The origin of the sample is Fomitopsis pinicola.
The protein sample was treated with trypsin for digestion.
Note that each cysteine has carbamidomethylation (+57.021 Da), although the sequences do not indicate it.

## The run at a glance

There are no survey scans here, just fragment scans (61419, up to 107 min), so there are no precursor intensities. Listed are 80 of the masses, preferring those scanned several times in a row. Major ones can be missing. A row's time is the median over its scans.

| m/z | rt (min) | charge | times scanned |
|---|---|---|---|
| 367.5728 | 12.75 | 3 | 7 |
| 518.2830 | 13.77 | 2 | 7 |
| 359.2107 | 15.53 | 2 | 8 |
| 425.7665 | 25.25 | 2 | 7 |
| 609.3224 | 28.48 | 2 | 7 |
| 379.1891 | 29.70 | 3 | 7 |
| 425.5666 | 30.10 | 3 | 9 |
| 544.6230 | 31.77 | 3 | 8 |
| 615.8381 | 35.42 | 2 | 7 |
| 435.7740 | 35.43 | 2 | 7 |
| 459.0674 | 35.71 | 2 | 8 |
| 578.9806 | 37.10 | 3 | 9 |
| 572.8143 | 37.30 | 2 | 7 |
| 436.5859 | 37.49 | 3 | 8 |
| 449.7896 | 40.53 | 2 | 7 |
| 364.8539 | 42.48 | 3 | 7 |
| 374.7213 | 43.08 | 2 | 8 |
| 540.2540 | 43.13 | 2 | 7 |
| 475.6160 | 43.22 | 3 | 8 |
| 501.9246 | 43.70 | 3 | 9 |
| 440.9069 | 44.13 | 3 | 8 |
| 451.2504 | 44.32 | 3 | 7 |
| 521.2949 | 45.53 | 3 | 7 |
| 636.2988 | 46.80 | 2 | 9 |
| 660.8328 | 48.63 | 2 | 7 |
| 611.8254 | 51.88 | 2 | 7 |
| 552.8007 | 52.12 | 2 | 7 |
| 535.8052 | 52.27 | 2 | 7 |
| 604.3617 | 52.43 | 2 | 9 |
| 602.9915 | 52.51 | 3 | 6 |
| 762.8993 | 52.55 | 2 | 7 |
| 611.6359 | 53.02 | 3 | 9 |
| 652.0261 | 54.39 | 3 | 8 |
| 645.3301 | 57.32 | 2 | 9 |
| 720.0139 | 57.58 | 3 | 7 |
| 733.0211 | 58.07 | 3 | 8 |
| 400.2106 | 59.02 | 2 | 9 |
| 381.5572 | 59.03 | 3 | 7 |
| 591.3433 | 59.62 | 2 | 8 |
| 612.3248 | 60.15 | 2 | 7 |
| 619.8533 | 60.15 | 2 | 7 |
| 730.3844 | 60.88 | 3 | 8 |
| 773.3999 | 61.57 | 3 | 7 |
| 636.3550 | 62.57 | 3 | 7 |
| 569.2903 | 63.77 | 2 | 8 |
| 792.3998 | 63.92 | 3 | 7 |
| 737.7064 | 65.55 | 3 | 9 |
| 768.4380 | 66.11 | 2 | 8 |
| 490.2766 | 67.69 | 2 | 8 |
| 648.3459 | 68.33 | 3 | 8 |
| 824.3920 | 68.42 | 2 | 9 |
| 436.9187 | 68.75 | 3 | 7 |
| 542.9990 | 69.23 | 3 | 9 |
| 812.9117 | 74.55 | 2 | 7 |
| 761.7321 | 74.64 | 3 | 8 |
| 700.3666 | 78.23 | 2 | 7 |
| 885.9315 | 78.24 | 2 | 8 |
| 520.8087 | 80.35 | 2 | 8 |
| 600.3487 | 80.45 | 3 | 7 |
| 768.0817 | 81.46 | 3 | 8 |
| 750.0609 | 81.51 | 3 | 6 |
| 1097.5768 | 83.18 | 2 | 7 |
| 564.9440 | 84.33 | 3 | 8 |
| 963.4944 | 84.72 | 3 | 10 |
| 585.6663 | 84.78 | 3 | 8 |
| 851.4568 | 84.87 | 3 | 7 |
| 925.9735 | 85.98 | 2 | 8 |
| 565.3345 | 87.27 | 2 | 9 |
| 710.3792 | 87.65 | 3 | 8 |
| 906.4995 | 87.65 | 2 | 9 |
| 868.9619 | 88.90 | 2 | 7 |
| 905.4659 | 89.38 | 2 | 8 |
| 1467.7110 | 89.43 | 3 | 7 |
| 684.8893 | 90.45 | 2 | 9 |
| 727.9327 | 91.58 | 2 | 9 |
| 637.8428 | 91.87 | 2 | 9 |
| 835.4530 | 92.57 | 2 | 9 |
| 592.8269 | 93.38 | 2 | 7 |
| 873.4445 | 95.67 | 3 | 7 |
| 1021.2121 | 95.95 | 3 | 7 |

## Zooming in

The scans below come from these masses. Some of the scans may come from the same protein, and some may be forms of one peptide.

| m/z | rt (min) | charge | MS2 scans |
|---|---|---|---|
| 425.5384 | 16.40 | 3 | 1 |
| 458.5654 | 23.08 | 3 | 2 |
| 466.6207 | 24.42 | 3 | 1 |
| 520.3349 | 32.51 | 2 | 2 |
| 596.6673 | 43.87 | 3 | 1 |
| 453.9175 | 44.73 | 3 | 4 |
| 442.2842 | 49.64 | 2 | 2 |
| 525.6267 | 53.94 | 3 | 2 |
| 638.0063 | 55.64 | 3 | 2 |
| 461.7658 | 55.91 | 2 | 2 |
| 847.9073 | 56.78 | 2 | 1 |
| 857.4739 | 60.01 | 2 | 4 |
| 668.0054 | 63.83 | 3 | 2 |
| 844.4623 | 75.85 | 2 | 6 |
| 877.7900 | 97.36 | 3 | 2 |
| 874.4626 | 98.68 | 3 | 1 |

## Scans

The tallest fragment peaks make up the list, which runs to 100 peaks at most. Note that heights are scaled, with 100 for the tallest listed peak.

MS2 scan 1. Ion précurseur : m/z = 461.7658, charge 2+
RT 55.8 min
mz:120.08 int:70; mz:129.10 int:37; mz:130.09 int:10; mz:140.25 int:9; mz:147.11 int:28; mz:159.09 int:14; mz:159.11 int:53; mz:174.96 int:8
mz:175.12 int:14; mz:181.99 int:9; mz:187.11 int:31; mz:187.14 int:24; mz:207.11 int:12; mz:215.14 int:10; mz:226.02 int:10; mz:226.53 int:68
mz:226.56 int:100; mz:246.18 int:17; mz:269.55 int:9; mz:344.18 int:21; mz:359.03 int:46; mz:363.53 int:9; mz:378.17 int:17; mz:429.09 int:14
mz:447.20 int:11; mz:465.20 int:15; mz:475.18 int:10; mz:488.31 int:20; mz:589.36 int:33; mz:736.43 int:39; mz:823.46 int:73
Top candidate: VSFTELVK [99%]
Labelled peaks: 120.08: immonium F | 129.10: y1-H2O | 130.09: y1-NH3 | 147.11: y1 | 159.11: a2 | 187.11: b2 | 246.18: y2 | 344.18: internal-TEL | 378.17: internal-FTE | 465.20: internal-SFTE | 488.31: y4 | 589.36: y5 | 736.43: y6 | 823.46: y7

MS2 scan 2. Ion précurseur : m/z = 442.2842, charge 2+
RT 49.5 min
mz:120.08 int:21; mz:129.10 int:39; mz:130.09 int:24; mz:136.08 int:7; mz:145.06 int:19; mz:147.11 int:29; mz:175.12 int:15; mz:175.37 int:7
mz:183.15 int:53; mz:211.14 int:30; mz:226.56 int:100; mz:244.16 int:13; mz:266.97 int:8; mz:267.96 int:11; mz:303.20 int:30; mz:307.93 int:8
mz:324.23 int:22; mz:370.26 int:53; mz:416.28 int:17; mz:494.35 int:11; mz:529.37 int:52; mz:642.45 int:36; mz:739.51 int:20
Top candidate: GSPLLIGVK [99%]
Labelled peaks: 129.10: y1-H2O | 130.09: y1-NH3 | 145.06: b2 | 147.11: y1 | 183.15: internal-PL-CO | 211.14: internal-PL | 303.20: y3 | 324.23: internal-PLL | 370.26: y7^2 | 416.28: y4 | 529.37: y5 | 642.45: y6 | 739.51: y7

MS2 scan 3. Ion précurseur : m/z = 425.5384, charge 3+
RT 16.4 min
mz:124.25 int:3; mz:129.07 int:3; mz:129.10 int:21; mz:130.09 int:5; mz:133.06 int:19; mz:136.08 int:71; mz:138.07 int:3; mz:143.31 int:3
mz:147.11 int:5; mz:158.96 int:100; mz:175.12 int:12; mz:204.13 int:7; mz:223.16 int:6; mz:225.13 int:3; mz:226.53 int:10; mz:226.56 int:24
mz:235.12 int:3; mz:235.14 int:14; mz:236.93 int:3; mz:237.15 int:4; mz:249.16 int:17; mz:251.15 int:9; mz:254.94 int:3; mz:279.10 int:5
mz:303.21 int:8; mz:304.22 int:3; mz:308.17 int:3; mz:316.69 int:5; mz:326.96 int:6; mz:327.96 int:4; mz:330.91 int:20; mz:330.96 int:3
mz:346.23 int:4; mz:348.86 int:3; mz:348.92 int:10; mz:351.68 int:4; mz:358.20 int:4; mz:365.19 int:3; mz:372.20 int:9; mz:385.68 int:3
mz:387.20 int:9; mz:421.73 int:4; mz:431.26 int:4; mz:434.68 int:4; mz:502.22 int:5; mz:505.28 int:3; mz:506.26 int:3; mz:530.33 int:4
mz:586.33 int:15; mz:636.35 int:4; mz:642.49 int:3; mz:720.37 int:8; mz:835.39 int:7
Top candidate: YIYDSQSDKR [98%]
Labelled peaks: 136.08: immonium Y | 175.12: y1 | 249.16: a2 | 303.21: y2 | 351.68: y6-H2O^2 | 505.28: y4 | 720.37: y6 | 835.39: y7

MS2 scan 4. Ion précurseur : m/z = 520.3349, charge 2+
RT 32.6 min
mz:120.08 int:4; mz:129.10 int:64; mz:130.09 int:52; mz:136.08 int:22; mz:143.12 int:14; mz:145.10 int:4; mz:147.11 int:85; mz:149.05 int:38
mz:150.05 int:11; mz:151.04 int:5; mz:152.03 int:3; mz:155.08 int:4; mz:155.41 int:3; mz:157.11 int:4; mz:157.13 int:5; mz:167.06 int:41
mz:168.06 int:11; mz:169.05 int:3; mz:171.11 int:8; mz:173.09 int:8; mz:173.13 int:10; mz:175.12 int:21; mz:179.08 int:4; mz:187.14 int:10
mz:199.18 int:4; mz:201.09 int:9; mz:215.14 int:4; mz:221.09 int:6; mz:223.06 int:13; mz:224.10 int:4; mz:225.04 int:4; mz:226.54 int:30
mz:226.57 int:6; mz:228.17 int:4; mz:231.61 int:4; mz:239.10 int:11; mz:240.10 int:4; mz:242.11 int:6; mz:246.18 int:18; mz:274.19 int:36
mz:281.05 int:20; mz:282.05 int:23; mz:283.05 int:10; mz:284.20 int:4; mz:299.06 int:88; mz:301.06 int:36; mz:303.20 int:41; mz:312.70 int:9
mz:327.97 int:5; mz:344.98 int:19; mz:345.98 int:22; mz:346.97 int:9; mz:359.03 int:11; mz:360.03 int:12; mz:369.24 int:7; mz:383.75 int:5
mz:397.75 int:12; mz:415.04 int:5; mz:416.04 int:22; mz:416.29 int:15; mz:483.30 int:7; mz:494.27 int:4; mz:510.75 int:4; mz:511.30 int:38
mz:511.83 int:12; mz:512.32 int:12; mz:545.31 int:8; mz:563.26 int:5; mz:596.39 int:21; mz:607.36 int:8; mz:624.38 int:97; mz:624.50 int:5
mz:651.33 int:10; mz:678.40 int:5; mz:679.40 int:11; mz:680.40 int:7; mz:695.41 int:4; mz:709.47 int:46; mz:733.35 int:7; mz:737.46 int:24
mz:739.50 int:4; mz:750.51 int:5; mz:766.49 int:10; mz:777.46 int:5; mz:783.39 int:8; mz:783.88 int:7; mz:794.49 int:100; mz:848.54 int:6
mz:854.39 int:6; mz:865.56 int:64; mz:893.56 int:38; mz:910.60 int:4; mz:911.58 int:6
Compared with scan 2, the neutral mass is about 156.10 Da heavier. Shared peaks include that scan's y1, y3 and y4.
Top candidate: RGSPLLIGVK [99%]
Labelled peaks: 129.10: y1-H2O | 130.09: y1-NH3 | 143.12: internal-IG-CO | 147.11: y1 | 171.11: internal-IG | 224.10: internal-GSP-H2O | 228.17: y2-H2O | 242.11: internal-GSP | 246.18: y2 | 284.20: internal-LIG | 303.20: y3 | 312.70: b6^2 | 369.24: b7^2 | 397.75: b8^2 | 416.29: y4 | 494.27: b5-NH3 | 511.30: b5 | 511.83: prec-NH3^2 | 596.39: a6 | 607.36: b6-NH3 | 624.38: b6 | 709.47: a7 | 737.46: b7 | 766.49: a8 | 777.46: b8-NH3 | 794.49: b8 | 865.56: a9 | 893.56: b9

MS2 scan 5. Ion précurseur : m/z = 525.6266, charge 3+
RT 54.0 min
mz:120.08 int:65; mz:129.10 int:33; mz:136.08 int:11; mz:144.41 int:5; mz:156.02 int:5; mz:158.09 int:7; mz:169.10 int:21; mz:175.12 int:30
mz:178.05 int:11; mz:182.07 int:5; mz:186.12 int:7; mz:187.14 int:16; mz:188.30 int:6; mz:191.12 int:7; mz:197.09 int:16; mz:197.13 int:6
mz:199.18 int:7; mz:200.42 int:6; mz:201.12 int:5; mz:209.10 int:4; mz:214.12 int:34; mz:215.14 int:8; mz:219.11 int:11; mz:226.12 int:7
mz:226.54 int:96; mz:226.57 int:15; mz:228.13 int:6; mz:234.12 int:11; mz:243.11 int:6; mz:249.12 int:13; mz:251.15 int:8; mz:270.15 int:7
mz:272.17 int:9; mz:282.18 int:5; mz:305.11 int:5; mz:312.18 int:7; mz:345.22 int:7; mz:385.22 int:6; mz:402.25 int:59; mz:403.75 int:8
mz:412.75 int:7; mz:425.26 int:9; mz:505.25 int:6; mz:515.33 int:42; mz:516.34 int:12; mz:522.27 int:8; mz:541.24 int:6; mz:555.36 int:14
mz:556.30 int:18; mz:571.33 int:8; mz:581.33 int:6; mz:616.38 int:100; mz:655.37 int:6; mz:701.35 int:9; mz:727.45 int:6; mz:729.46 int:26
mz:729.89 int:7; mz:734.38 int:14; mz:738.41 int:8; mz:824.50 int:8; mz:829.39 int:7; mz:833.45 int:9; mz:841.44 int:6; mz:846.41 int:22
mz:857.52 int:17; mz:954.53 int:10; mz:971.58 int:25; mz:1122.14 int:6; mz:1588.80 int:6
Top candidate: VNFDKNQITLGGLR [99%]
Labelled peaks: 120.08: immonium F | 158.09: y1-NH3 | 175.12: y1 | 186.12: a2 | 187.14: internal-IT-CO | 197.09: b2-NH3 | 214.12: b2 | 215.14: internal-IT | 228.13: internal-LGG | 243.11: internal-NQ | 345.22: y3 | 385.22: y4-NH3 | 402.25: y4 | 515.33: y5 | 522.27: b9-NH3^2 | 616.38: y6 | 729.46: y7 | 729.89: y13-NH3^2 | 738.41: y13^2 | 829.39: b7-NH3 | 846.41: b7 | 857.52: y8 | 954.53: y9-NH3 | 971.58: y9

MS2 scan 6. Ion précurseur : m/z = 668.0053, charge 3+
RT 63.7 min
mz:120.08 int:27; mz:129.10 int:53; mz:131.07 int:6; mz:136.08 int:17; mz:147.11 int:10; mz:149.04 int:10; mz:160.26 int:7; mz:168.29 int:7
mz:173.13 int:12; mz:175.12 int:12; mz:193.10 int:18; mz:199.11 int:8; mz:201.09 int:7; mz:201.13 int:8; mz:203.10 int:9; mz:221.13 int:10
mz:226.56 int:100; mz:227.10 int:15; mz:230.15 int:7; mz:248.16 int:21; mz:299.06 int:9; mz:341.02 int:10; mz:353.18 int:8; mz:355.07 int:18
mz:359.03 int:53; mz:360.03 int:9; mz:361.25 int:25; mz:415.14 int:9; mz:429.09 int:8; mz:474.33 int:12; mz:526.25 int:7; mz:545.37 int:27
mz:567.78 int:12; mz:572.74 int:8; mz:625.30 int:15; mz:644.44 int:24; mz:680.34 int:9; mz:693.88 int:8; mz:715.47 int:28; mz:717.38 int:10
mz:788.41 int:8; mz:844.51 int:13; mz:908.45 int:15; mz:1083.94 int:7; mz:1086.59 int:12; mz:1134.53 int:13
Top candidate: GYKFESETDTEAVAILTK [99%]
Labelled peaks: 120.08: immonium F | 129.10: y1-H2O | 136.08: immonium Y | 147.11: y1 | 193.10: a2 | 230.15: y2-H2O | 248.16: y2 | 361.25: y3 | 474.33: y4 | 545.37: y5 | 625.30: b5 | 644.44: y6 | 715.47: y7 | 844.51: y8

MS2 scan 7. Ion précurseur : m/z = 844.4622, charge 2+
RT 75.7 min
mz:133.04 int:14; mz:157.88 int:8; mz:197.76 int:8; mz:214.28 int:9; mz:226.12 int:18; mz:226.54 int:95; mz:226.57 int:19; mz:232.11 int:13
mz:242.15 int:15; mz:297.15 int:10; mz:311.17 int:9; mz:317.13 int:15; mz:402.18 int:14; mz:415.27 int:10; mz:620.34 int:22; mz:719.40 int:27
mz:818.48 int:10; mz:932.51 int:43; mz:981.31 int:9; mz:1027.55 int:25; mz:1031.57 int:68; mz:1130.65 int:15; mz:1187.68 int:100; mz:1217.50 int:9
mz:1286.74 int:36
Top candidate: GALCVGVVNVVGSTISR [99%]
Labelled peaks: 133.04: immonium C(cam) | 242.15: b3 | 317.13: internal-CVG | 402.18: b4 | 620.34: y6 | 719.40: y7 | 818.48: y8 | 932.51: y9 | 1031.57: y10 | 1130.65: y11 | 1187.68: y12 | 1286.74: y13

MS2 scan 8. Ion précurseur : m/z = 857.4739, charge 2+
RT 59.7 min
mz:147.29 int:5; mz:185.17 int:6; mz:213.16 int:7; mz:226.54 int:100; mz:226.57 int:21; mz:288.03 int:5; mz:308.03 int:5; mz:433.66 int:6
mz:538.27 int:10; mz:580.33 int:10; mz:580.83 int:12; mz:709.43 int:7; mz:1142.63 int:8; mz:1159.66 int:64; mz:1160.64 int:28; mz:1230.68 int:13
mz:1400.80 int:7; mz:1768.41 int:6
Top candidate: NAQGLAPPAANPPNLLR [90%]
Labelled peaks: 538.27: b6-NH3 | 580.33: y11^2 | 580.83: y11^2 M+1 | 709.43: y6 | 1142.63: y11-NH3 | 1159.66: y11 | 1230.68: y12 | 1400.80: y14

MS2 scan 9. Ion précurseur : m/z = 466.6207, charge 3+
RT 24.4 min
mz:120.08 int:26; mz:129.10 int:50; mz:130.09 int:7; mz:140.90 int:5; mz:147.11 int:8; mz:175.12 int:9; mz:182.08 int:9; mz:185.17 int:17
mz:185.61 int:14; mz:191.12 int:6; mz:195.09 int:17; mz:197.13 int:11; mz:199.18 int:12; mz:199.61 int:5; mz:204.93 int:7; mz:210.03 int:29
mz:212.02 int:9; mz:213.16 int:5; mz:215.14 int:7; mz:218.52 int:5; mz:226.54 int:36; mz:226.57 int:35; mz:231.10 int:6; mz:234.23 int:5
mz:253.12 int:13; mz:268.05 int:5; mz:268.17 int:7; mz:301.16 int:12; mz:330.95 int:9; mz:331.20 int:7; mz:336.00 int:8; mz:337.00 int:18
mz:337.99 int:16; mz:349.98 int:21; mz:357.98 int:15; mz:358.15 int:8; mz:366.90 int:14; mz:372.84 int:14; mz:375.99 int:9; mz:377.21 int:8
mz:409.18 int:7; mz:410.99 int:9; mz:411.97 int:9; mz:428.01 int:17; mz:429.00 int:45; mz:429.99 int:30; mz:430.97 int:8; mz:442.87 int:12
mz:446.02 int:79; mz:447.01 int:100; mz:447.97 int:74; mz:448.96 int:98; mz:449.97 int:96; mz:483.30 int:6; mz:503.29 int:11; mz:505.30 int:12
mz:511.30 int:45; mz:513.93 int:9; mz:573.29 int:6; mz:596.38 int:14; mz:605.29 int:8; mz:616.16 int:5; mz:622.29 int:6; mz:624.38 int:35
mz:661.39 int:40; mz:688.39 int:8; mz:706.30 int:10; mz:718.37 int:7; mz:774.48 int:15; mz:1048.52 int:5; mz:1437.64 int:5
Compared with scan 4, the neutral mass is about 358.19 Da heavier. Shared peaks include that scan's b5, b6 and y1. Shifted by that mass: scan 4's y3 to 661.39 (y6 here), y4 to 774.48 (y7 here).
Top candidate: RGSPLLIGVKTEK [90%]
Labelled peaks: 129.10: y1-H2O | 130.09: y1-NH3 | 147.11: y1 | 199.61: b4^2 | 301.16: b3 | 331.20: y6^2 | 377.21: y3 | 483.30: a5 | 505.30: y4 | 511.30: b5 | 596.38: a6 | 624.38: b6 | 661.39: y6 | 774.48: y7

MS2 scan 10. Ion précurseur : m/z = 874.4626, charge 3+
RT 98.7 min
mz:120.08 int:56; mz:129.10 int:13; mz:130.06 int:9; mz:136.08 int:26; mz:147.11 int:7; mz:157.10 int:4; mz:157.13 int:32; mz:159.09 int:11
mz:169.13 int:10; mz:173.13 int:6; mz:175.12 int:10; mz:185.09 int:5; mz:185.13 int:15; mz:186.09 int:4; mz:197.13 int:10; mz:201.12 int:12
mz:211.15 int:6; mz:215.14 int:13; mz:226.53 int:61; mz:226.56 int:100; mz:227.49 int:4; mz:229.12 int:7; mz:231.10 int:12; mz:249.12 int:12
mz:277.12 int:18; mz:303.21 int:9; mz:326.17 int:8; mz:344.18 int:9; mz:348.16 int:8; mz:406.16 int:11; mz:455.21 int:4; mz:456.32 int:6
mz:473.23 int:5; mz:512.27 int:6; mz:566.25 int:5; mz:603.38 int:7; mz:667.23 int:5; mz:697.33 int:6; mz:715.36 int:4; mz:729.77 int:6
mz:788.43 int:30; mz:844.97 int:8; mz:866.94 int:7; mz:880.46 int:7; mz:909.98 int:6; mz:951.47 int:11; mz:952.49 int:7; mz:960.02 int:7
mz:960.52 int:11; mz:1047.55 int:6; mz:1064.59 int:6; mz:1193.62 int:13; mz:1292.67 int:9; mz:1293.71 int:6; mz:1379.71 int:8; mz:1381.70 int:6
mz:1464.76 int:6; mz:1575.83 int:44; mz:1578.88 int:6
Top candidate: AIFEELTEIPVSVELASDFLDRK [99%]
Labelled peaks: 120.08: immonium F | 129.10: y1-H2O | 147.11: y1 | 157.13: a2 | 185.13: b2 | 303.21: y2 | 326.17: internal-ELT-H2O | 344.18: internal-ELT | 406.16: internal-FEE | 473.23: internal-EELT | 512.27: internal-PVSVE | 788.43: y14^2 | 844.97: y15^2 | 880.46: y7 | 951.47: y8 | 960.02: y17^2 | 960.52: y17^2 M+1 | 1047.55: y9-NH3 | 1064.59: y9 | 1193.62: y10 | 1292.67: y11 | 1379.71: y12 | 1575.83: y14

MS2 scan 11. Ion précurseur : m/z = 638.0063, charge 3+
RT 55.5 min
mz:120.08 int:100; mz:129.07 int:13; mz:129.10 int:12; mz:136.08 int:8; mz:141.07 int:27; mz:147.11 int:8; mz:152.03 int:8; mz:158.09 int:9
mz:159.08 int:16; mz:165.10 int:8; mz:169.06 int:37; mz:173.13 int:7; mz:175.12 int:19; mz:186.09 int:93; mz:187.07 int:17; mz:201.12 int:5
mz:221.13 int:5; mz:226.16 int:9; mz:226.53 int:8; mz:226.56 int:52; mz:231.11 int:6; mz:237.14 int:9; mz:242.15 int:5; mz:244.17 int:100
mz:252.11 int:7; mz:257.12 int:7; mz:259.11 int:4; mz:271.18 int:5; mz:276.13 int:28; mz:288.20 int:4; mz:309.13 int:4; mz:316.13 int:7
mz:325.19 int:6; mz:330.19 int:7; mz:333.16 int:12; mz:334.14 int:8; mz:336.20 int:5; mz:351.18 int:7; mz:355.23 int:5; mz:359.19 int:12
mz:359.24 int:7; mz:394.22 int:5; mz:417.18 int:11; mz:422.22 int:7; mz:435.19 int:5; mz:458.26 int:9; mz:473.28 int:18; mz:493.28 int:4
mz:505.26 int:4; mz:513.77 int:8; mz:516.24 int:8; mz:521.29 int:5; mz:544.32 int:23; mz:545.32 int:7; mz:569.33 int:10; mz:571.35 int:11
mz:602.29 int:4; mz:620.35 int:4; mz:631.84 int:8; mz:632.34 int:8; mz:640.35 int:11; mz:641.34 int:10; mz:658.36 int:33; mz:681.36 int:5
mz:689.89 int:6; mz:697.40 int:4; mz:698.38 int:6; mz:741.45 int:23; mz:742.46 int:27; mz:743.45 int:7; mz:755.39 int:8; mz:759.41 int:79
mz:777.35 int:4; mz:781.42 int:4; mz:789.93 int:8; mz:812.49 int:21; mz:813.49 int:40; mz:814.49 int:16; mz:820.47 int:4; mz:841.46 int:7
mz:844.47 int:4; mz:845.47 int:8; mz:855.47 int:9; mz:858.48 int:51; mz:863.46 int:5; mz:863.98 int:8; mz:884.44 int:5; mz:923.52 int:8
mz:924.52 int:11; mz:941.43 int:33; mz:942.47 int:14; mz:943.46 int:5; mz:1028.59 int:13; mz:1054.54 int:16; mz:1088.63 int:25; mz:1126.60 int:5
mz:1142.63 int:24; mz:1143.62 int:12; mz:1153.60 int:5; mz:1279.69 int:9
Top candidate: ADFTVVHNGIVTNANALR [99%]
Labelled peaks: 120.08: immonium F | 158.09: y1-NH3 | 159.08: a2 | 169.06: b2-H2O | 173.13: internal-TV-CO | 175.12: y1 | 187.07: b2 | 201.12: internal-TV | 237.14: internal-VH | 252.11: internal-HN | 257.12: internal-ANA | 271.18: y2-NH3 | 288.20: y2 | 316.13: b3-H2O | 334.14: b3 | 336.20: internal-VVH | 359.24: y3 | 417.18: b4-H2O | 422.22: internal-HNGI | 435.19: b4 | 473.28: y4 | 516.24: b5-H2O | 544.32: y5 | 631.84: y12-NH3^2 | 632.34: prec-NH3^3 | 640.35: y12^2 | 641.34: y6-NH3 | 658.36: y6 | 681.36: y13-NH3^2 | 689.89: y13^2 | 759.41: y7 | 781.42: y15-NH3^2 | 789.93: y15^2 | 841.46: y8-NH3 | 858.48: y8 | 863.46: y16^2 | 941.43: b9 | 1028.59: y10 | 1054.54: b10 | 1142.63: y11 | 1153.60: b11 | 1279.69: y12
Likely co-fragmented peptide: GQFQAGILVDPK (2+), giving 147.11: y1 | 186.09: b2 | 244.17: y2 | 333.16: b3 | 359.19: y3 | 458.26: y4 | 571.35: y5 | 741.45: y7 | 812.49: y8

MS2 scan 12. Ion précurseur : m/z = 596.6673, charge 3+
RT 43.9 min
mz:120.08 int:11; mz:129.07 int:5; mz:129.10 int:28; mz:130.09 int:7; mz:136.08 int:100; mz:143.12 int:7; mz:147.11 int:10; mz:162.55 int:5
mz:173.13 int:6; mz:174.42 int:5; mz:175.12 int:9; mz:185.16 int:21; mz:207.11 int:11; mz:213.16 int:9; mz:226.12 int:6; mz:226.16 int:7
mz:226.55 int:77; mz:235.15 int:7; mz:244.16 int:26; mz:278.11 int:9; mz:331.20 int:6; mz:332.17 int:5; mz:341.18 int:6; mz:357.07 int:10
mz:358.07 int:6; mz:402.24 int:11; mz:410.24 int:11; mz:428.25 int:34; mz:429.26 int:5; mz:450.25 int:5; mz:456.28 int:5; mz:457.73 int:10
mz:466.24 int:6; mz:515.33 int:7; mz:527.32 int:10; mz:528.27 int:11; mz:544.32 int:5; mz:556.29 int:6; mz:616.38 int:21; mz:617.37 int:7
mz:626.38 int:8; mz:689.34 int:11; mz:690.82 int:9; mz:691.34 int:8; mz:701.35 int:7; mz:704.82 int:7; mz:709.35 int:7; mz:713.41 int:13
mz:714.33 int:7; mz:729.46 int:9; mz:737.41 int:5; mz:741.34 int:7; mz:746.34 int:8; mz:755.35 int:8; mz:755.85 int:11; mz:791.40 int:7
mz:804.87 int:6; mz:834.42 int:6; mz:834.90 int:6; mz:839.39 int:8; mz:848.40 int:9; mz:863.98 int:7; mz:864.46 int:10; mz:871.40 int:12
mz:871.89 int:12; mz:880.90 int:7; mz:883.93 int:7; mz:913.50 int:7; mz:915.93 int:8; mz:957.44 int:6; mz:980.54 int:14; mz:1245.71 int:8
Compared with scan 5, the neutral mass is about 213.12 Da heavier. The peaks in common include that scan's y1, y4, y5, y6 and y7.
Top candidate: GRVNFDKNQITLGGLR [90%]
Labelled peaks: 120.08: immonium F | 175.12: y1 | 402.24: y4 | 429.26: y8^2 | 457.73: b8-NH3^2 | 466.24: b8^2 | 515.33: y5 | 616.38: y6 | 689.34: b6 | 729.46: y7

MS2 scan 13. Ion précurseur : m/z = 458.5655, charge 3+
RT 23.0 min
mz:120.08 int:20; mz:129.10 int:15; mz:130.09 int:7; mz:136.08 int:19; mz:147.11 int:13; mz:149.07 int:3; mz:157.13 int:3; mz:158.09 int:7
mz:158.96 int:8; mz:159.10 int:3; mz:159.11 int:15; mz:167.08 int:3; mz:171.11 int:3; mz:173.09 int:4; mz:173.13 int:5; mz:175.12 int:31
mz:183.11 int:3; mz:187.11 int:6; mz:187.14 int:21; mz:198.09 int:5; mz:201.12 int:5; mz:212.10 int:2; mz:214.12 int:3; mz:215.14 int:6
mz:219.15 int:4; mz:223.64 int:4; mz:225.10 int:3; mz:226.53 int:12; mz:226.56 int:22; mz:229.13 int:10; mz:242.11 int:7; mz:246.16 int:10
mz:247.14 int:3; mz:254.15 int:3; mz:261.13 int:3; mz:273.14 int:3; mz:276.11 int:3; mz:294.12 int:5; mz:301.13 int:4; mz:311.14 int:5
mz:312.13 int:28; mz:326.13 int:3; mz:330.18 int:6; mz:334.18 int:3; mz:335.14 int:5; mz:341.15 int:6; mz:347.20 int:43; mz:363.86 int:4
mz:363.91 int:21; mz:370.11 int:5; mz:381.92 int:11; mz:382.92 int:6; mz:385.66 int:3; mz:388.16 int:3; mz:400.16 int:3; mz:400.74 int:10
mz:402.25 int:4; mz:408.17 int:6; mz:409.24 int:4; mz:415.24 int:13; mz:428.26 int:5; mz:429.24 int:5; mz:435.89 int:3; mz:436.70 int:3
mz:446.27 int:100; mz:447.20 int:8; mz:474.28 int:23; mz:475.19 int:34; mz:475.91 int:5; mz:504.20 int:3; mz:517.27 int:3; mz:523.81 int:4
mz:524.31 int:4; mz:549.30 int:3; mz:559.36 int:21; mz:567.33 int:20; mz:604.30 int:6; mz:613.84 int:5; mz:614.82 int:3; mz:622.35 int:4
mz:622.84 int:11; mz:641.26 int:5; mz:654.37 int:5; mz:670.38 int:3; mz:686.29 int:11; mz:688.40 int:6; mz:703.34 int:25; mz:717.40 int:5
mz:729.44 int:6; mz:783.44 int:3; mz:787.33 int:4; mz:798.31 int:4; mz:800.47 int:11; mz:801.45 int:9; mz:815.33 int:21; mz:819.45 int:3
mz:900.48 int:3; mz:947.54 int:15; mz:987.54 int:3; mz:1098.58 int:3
Top candidate: SSHYPNEIVTAR [99%]
Labelled peaks: 136.08: immonium Y | 158.09: y1-NH3 | 173.09: internal-TA | 173.13: internal-VT-CO | 175.12: y1 | 183.11: internal-VT-H2O | 201.12: internal-VT | 212.10: internal-PN | 223.64: y4^2 | 225.10: internal-SH | 229.13: y2-NH3 | 246.16: y2 | 261.13: internal-YP | 273.14: internal-HY-CO | 294.12: b3-H2O | 301.13: internal-HY | 312.13: b3 | 330.18: y3-NH3 | 335.14: b6-NH3^2 | 341.15: internal-PNE | 347.20: y3 | 388.16: internal-SHY | 408.17: b7^2 | 428.26: y4-H2O | 429.24: y4-NH3 | 446.27: y4 | 447.20: a4 | 475.19: b4 | 504.20: internal-YPNE | 559.36: y5 | 670.38: y6-H2O | 686.29: b6 | 688.40: y6 | 787.33: a7 | 798.31: b7-NH3 | 815.33: b7

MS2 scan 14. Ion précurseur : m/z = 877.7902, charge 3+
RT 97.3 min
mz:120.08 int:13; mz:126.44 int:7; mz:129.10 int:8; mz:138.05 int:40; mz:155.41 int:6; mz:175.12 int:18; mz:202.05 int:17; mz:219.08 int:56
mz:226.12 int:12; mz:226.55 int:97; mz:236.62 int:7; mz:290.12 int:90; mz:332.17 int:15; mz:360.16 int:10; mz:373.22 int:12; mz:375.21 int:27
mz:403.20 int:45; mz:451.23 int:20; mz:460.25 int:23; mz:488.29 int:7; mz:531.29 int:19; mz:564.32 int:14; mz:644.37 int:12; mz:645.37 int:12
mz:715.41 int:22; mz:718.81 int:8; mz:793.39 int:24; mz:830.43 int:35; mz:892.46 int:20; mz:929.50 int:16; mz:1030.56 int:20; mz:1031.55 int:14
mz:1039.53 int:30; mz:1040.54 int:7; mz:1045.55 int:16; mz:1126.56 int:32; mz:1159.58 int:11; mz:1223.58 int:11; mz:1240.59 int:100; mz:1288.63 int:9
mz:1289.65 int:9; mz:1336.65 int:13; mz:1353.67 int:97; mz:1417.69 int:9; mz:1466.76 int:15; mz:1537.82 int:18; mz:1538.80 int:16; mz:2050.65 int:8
Top candidate: LKVDFVDVEVAGAEETVDALASPTR [99%]
Labelled peaks: 120.08: immonium F | 175.12: y1 | 373.22: y3 | 460.25: y4 | 531.29: y5 | 644.37: y6 | 715.41: y7 | 830.43: y8 | 892.46: b17-H2O^2 | 929.50: y9 | 1030.56: y10 | 1045.55: b9 | 1159.58: y11 | 1288.63: y12 | 1289.65: y12 M+1
Likely co-fragmented peptide: AM[+15.9949]AILNSFVNDIFER (2+), giving 219.08: b2 | 290.12: b3 | 403.20: b4 | 451.23: y3 | 564.32: y4 | 793.39: y6 | 1039.53: y8 | 1126.56: y9 | 1240.59: y10 | 1353.67: y11 | 1466.76: y12

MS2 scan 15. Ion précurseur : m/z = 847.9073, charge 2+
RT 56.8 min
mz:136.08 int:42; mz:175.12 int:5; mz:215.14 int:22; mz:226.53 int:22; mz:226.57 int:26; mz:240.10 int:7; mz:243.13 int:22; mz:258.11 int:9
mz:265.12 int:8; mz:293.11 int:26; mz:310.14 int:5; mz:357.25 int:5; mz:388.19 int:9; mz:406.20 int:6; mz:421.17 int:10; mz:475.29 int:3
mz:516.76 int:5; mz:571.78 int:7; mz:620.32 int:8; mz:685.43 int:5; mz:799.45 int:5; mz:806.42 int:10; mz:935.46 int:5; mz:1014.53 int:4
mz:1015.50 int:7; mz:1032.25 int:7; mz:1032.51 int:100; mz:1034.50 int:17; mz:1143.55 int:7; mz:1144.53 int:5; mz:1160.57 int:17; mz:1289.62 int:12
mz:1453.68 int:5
Top candidate: EIYEQPESVVNTMR [99%]
Labelled peaks: 136.08: immonium Y | 175.12: y1 | 215.14: a2 | 240.10: internal-EQ-H2O | 243.13: b2 | 258.11: internal-EQ | 265.12: internal-YE-CO | 293.11: internal-YE | 388.19: b3-H2O | 406.20: b3 | 421.17: internal-YEQ | 516.76: y9^2 | 571.78: y10-H2O^2 | 620.32: y5 | 806.42: y7 | 935.46: y8 | 1015.50: y9-NH3 | 1032.51: y9 | 1143.55: y10-NH3 | 1160.57: y10 | 1289.62: y11

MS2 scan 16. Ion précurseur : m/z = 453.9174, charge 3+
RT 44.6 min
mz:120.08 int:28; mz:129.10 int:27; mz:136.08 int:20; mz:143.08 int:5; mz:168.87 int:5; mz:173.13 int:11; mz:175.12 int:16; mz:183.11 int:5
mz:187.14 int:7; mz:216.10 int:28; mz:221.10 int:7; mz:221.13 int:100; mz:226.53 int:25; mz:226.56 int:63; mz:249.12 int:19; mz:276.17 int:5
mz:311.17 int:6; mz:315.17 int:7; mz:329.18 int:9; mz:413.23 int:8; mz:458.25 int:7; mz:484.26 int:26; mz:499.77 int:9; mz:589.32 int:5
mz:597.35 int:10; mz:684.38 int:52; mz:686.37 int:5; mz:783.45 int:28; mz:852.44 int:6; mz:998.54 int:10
Top candidate: TFLSQVSIAHTR [99%]
Labelled peaks: 120.08: immonium F | 175.12: y1 | 216.10: internal-SQ | 221.13: a2 | 249.12: b2 | 276.17: y2 | 311.17: internal-LSQ-H2O | 315.17: internal-SQV | 329.18: internal-LSQ | 413.23: y3 | 484.26: y4 | 499.77: y9^2 | 597.35: y5 | 684.38: y6 | 783.45: y7 | 998.54: y9

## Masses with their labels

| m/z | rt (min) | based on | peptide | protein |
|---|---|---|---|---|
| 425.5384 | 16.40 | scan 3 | YIYDSQSDKR | glutamine--fructose-6-phosphate transaminase (isomerizing) (S8F1D6) |
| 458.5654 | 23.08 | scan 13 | SSHYPNEIVTAR | glutamine--fructose-6-phosphate transaminase (isomerizing) (S8F1D6) |
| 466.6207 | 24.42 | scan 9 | RGSPLLIGVKTEK | glutamine--fructose-6-phosphate transaminase (isomerizing) (S8F1D6) |
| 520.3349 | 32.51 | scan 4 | RGSPLLIGVK | glutamine--fructose-6-phosphate transaminase (isomerizing) (S8F1D6) |
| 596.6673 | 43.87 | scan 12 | GRVNFDKNQITLGGLR | glutamine--fructose-6-phosphate transaminase (isomerizing) (S8F1D6) |
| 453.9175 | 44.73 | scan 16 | TFLSQVSIAHTR | glutamine--fructose-6-phosphate transaminase (isomerizing) (S8F1D6) |
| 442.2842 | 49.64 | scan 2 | GSPLLIGVK | glutamine--fructose-6-phosphate transaminase (isomerizing) (S8F1D6) |
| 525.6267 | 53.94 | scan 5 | VNFDKNQITLGGLR | glutamine--fructose-6-phosphate transaminase (isomerizing) (S8F1D6) |
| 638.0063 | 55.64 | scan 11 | ADFTVVHNGIVTNANALR | glutamine--fructose-6-phosphate transaminase (isomerizing) (S8F1D6) |
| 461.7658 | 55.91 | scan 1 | VSFTELVK | glutamine--fructose-6-phosphate transaminase (isomerizing) (S8F1D6) |
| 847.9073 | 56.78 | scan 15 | EIYEQPESVVNTMR | glutamine--fructose-6-phosphate transaminase (isomerizing) (S8F1D6) |
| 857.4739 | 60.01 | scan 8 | NAQGLAPPAANPPNLLR | glutamine--fructose-6-phosphate transaminase (isomerizing) (S8F1D6) |
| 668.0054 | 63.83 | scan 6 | GYKFESETDTEAVAILTK | glutamine--fructose-6-phosphate transaminase (isomerizing) (S8F1D6) |
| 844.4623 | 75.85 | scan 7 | GALCVGVVNVVGSTISR | glutamine--fructose-6-phosphate transaminase (isomerizing) (S8F1D6) |
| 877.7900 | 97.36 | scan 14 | LKVDFVDVEVAGAEETVDALASPTR | glutamine--fructose-6-phosphate transaminase (isomerizing) (S8F1D6) |
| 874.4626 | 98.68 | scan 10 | AIFEELTEIPVSVELASDFLDRK | glutamine--fructose-6-phosphate transaminase (isomerizing) (S8F1D6) |

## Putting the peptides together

- Scans 1, 2, 3, 4, 5, 6, 7, 8, 9, 10, 11, 12, 13, 14, 15 and 16: 16 peptides of glutamine--fructose-6-phosphate transaminase (isomerizing) (FOMPIDRAFT_1025697, S8F1D6, Fomitopsis schrenkii). These scans cover residues 76-87, 108-125, 132-167, 183-207, 209-250, 344-373, 402-424 and 456-472 of its 697 residues.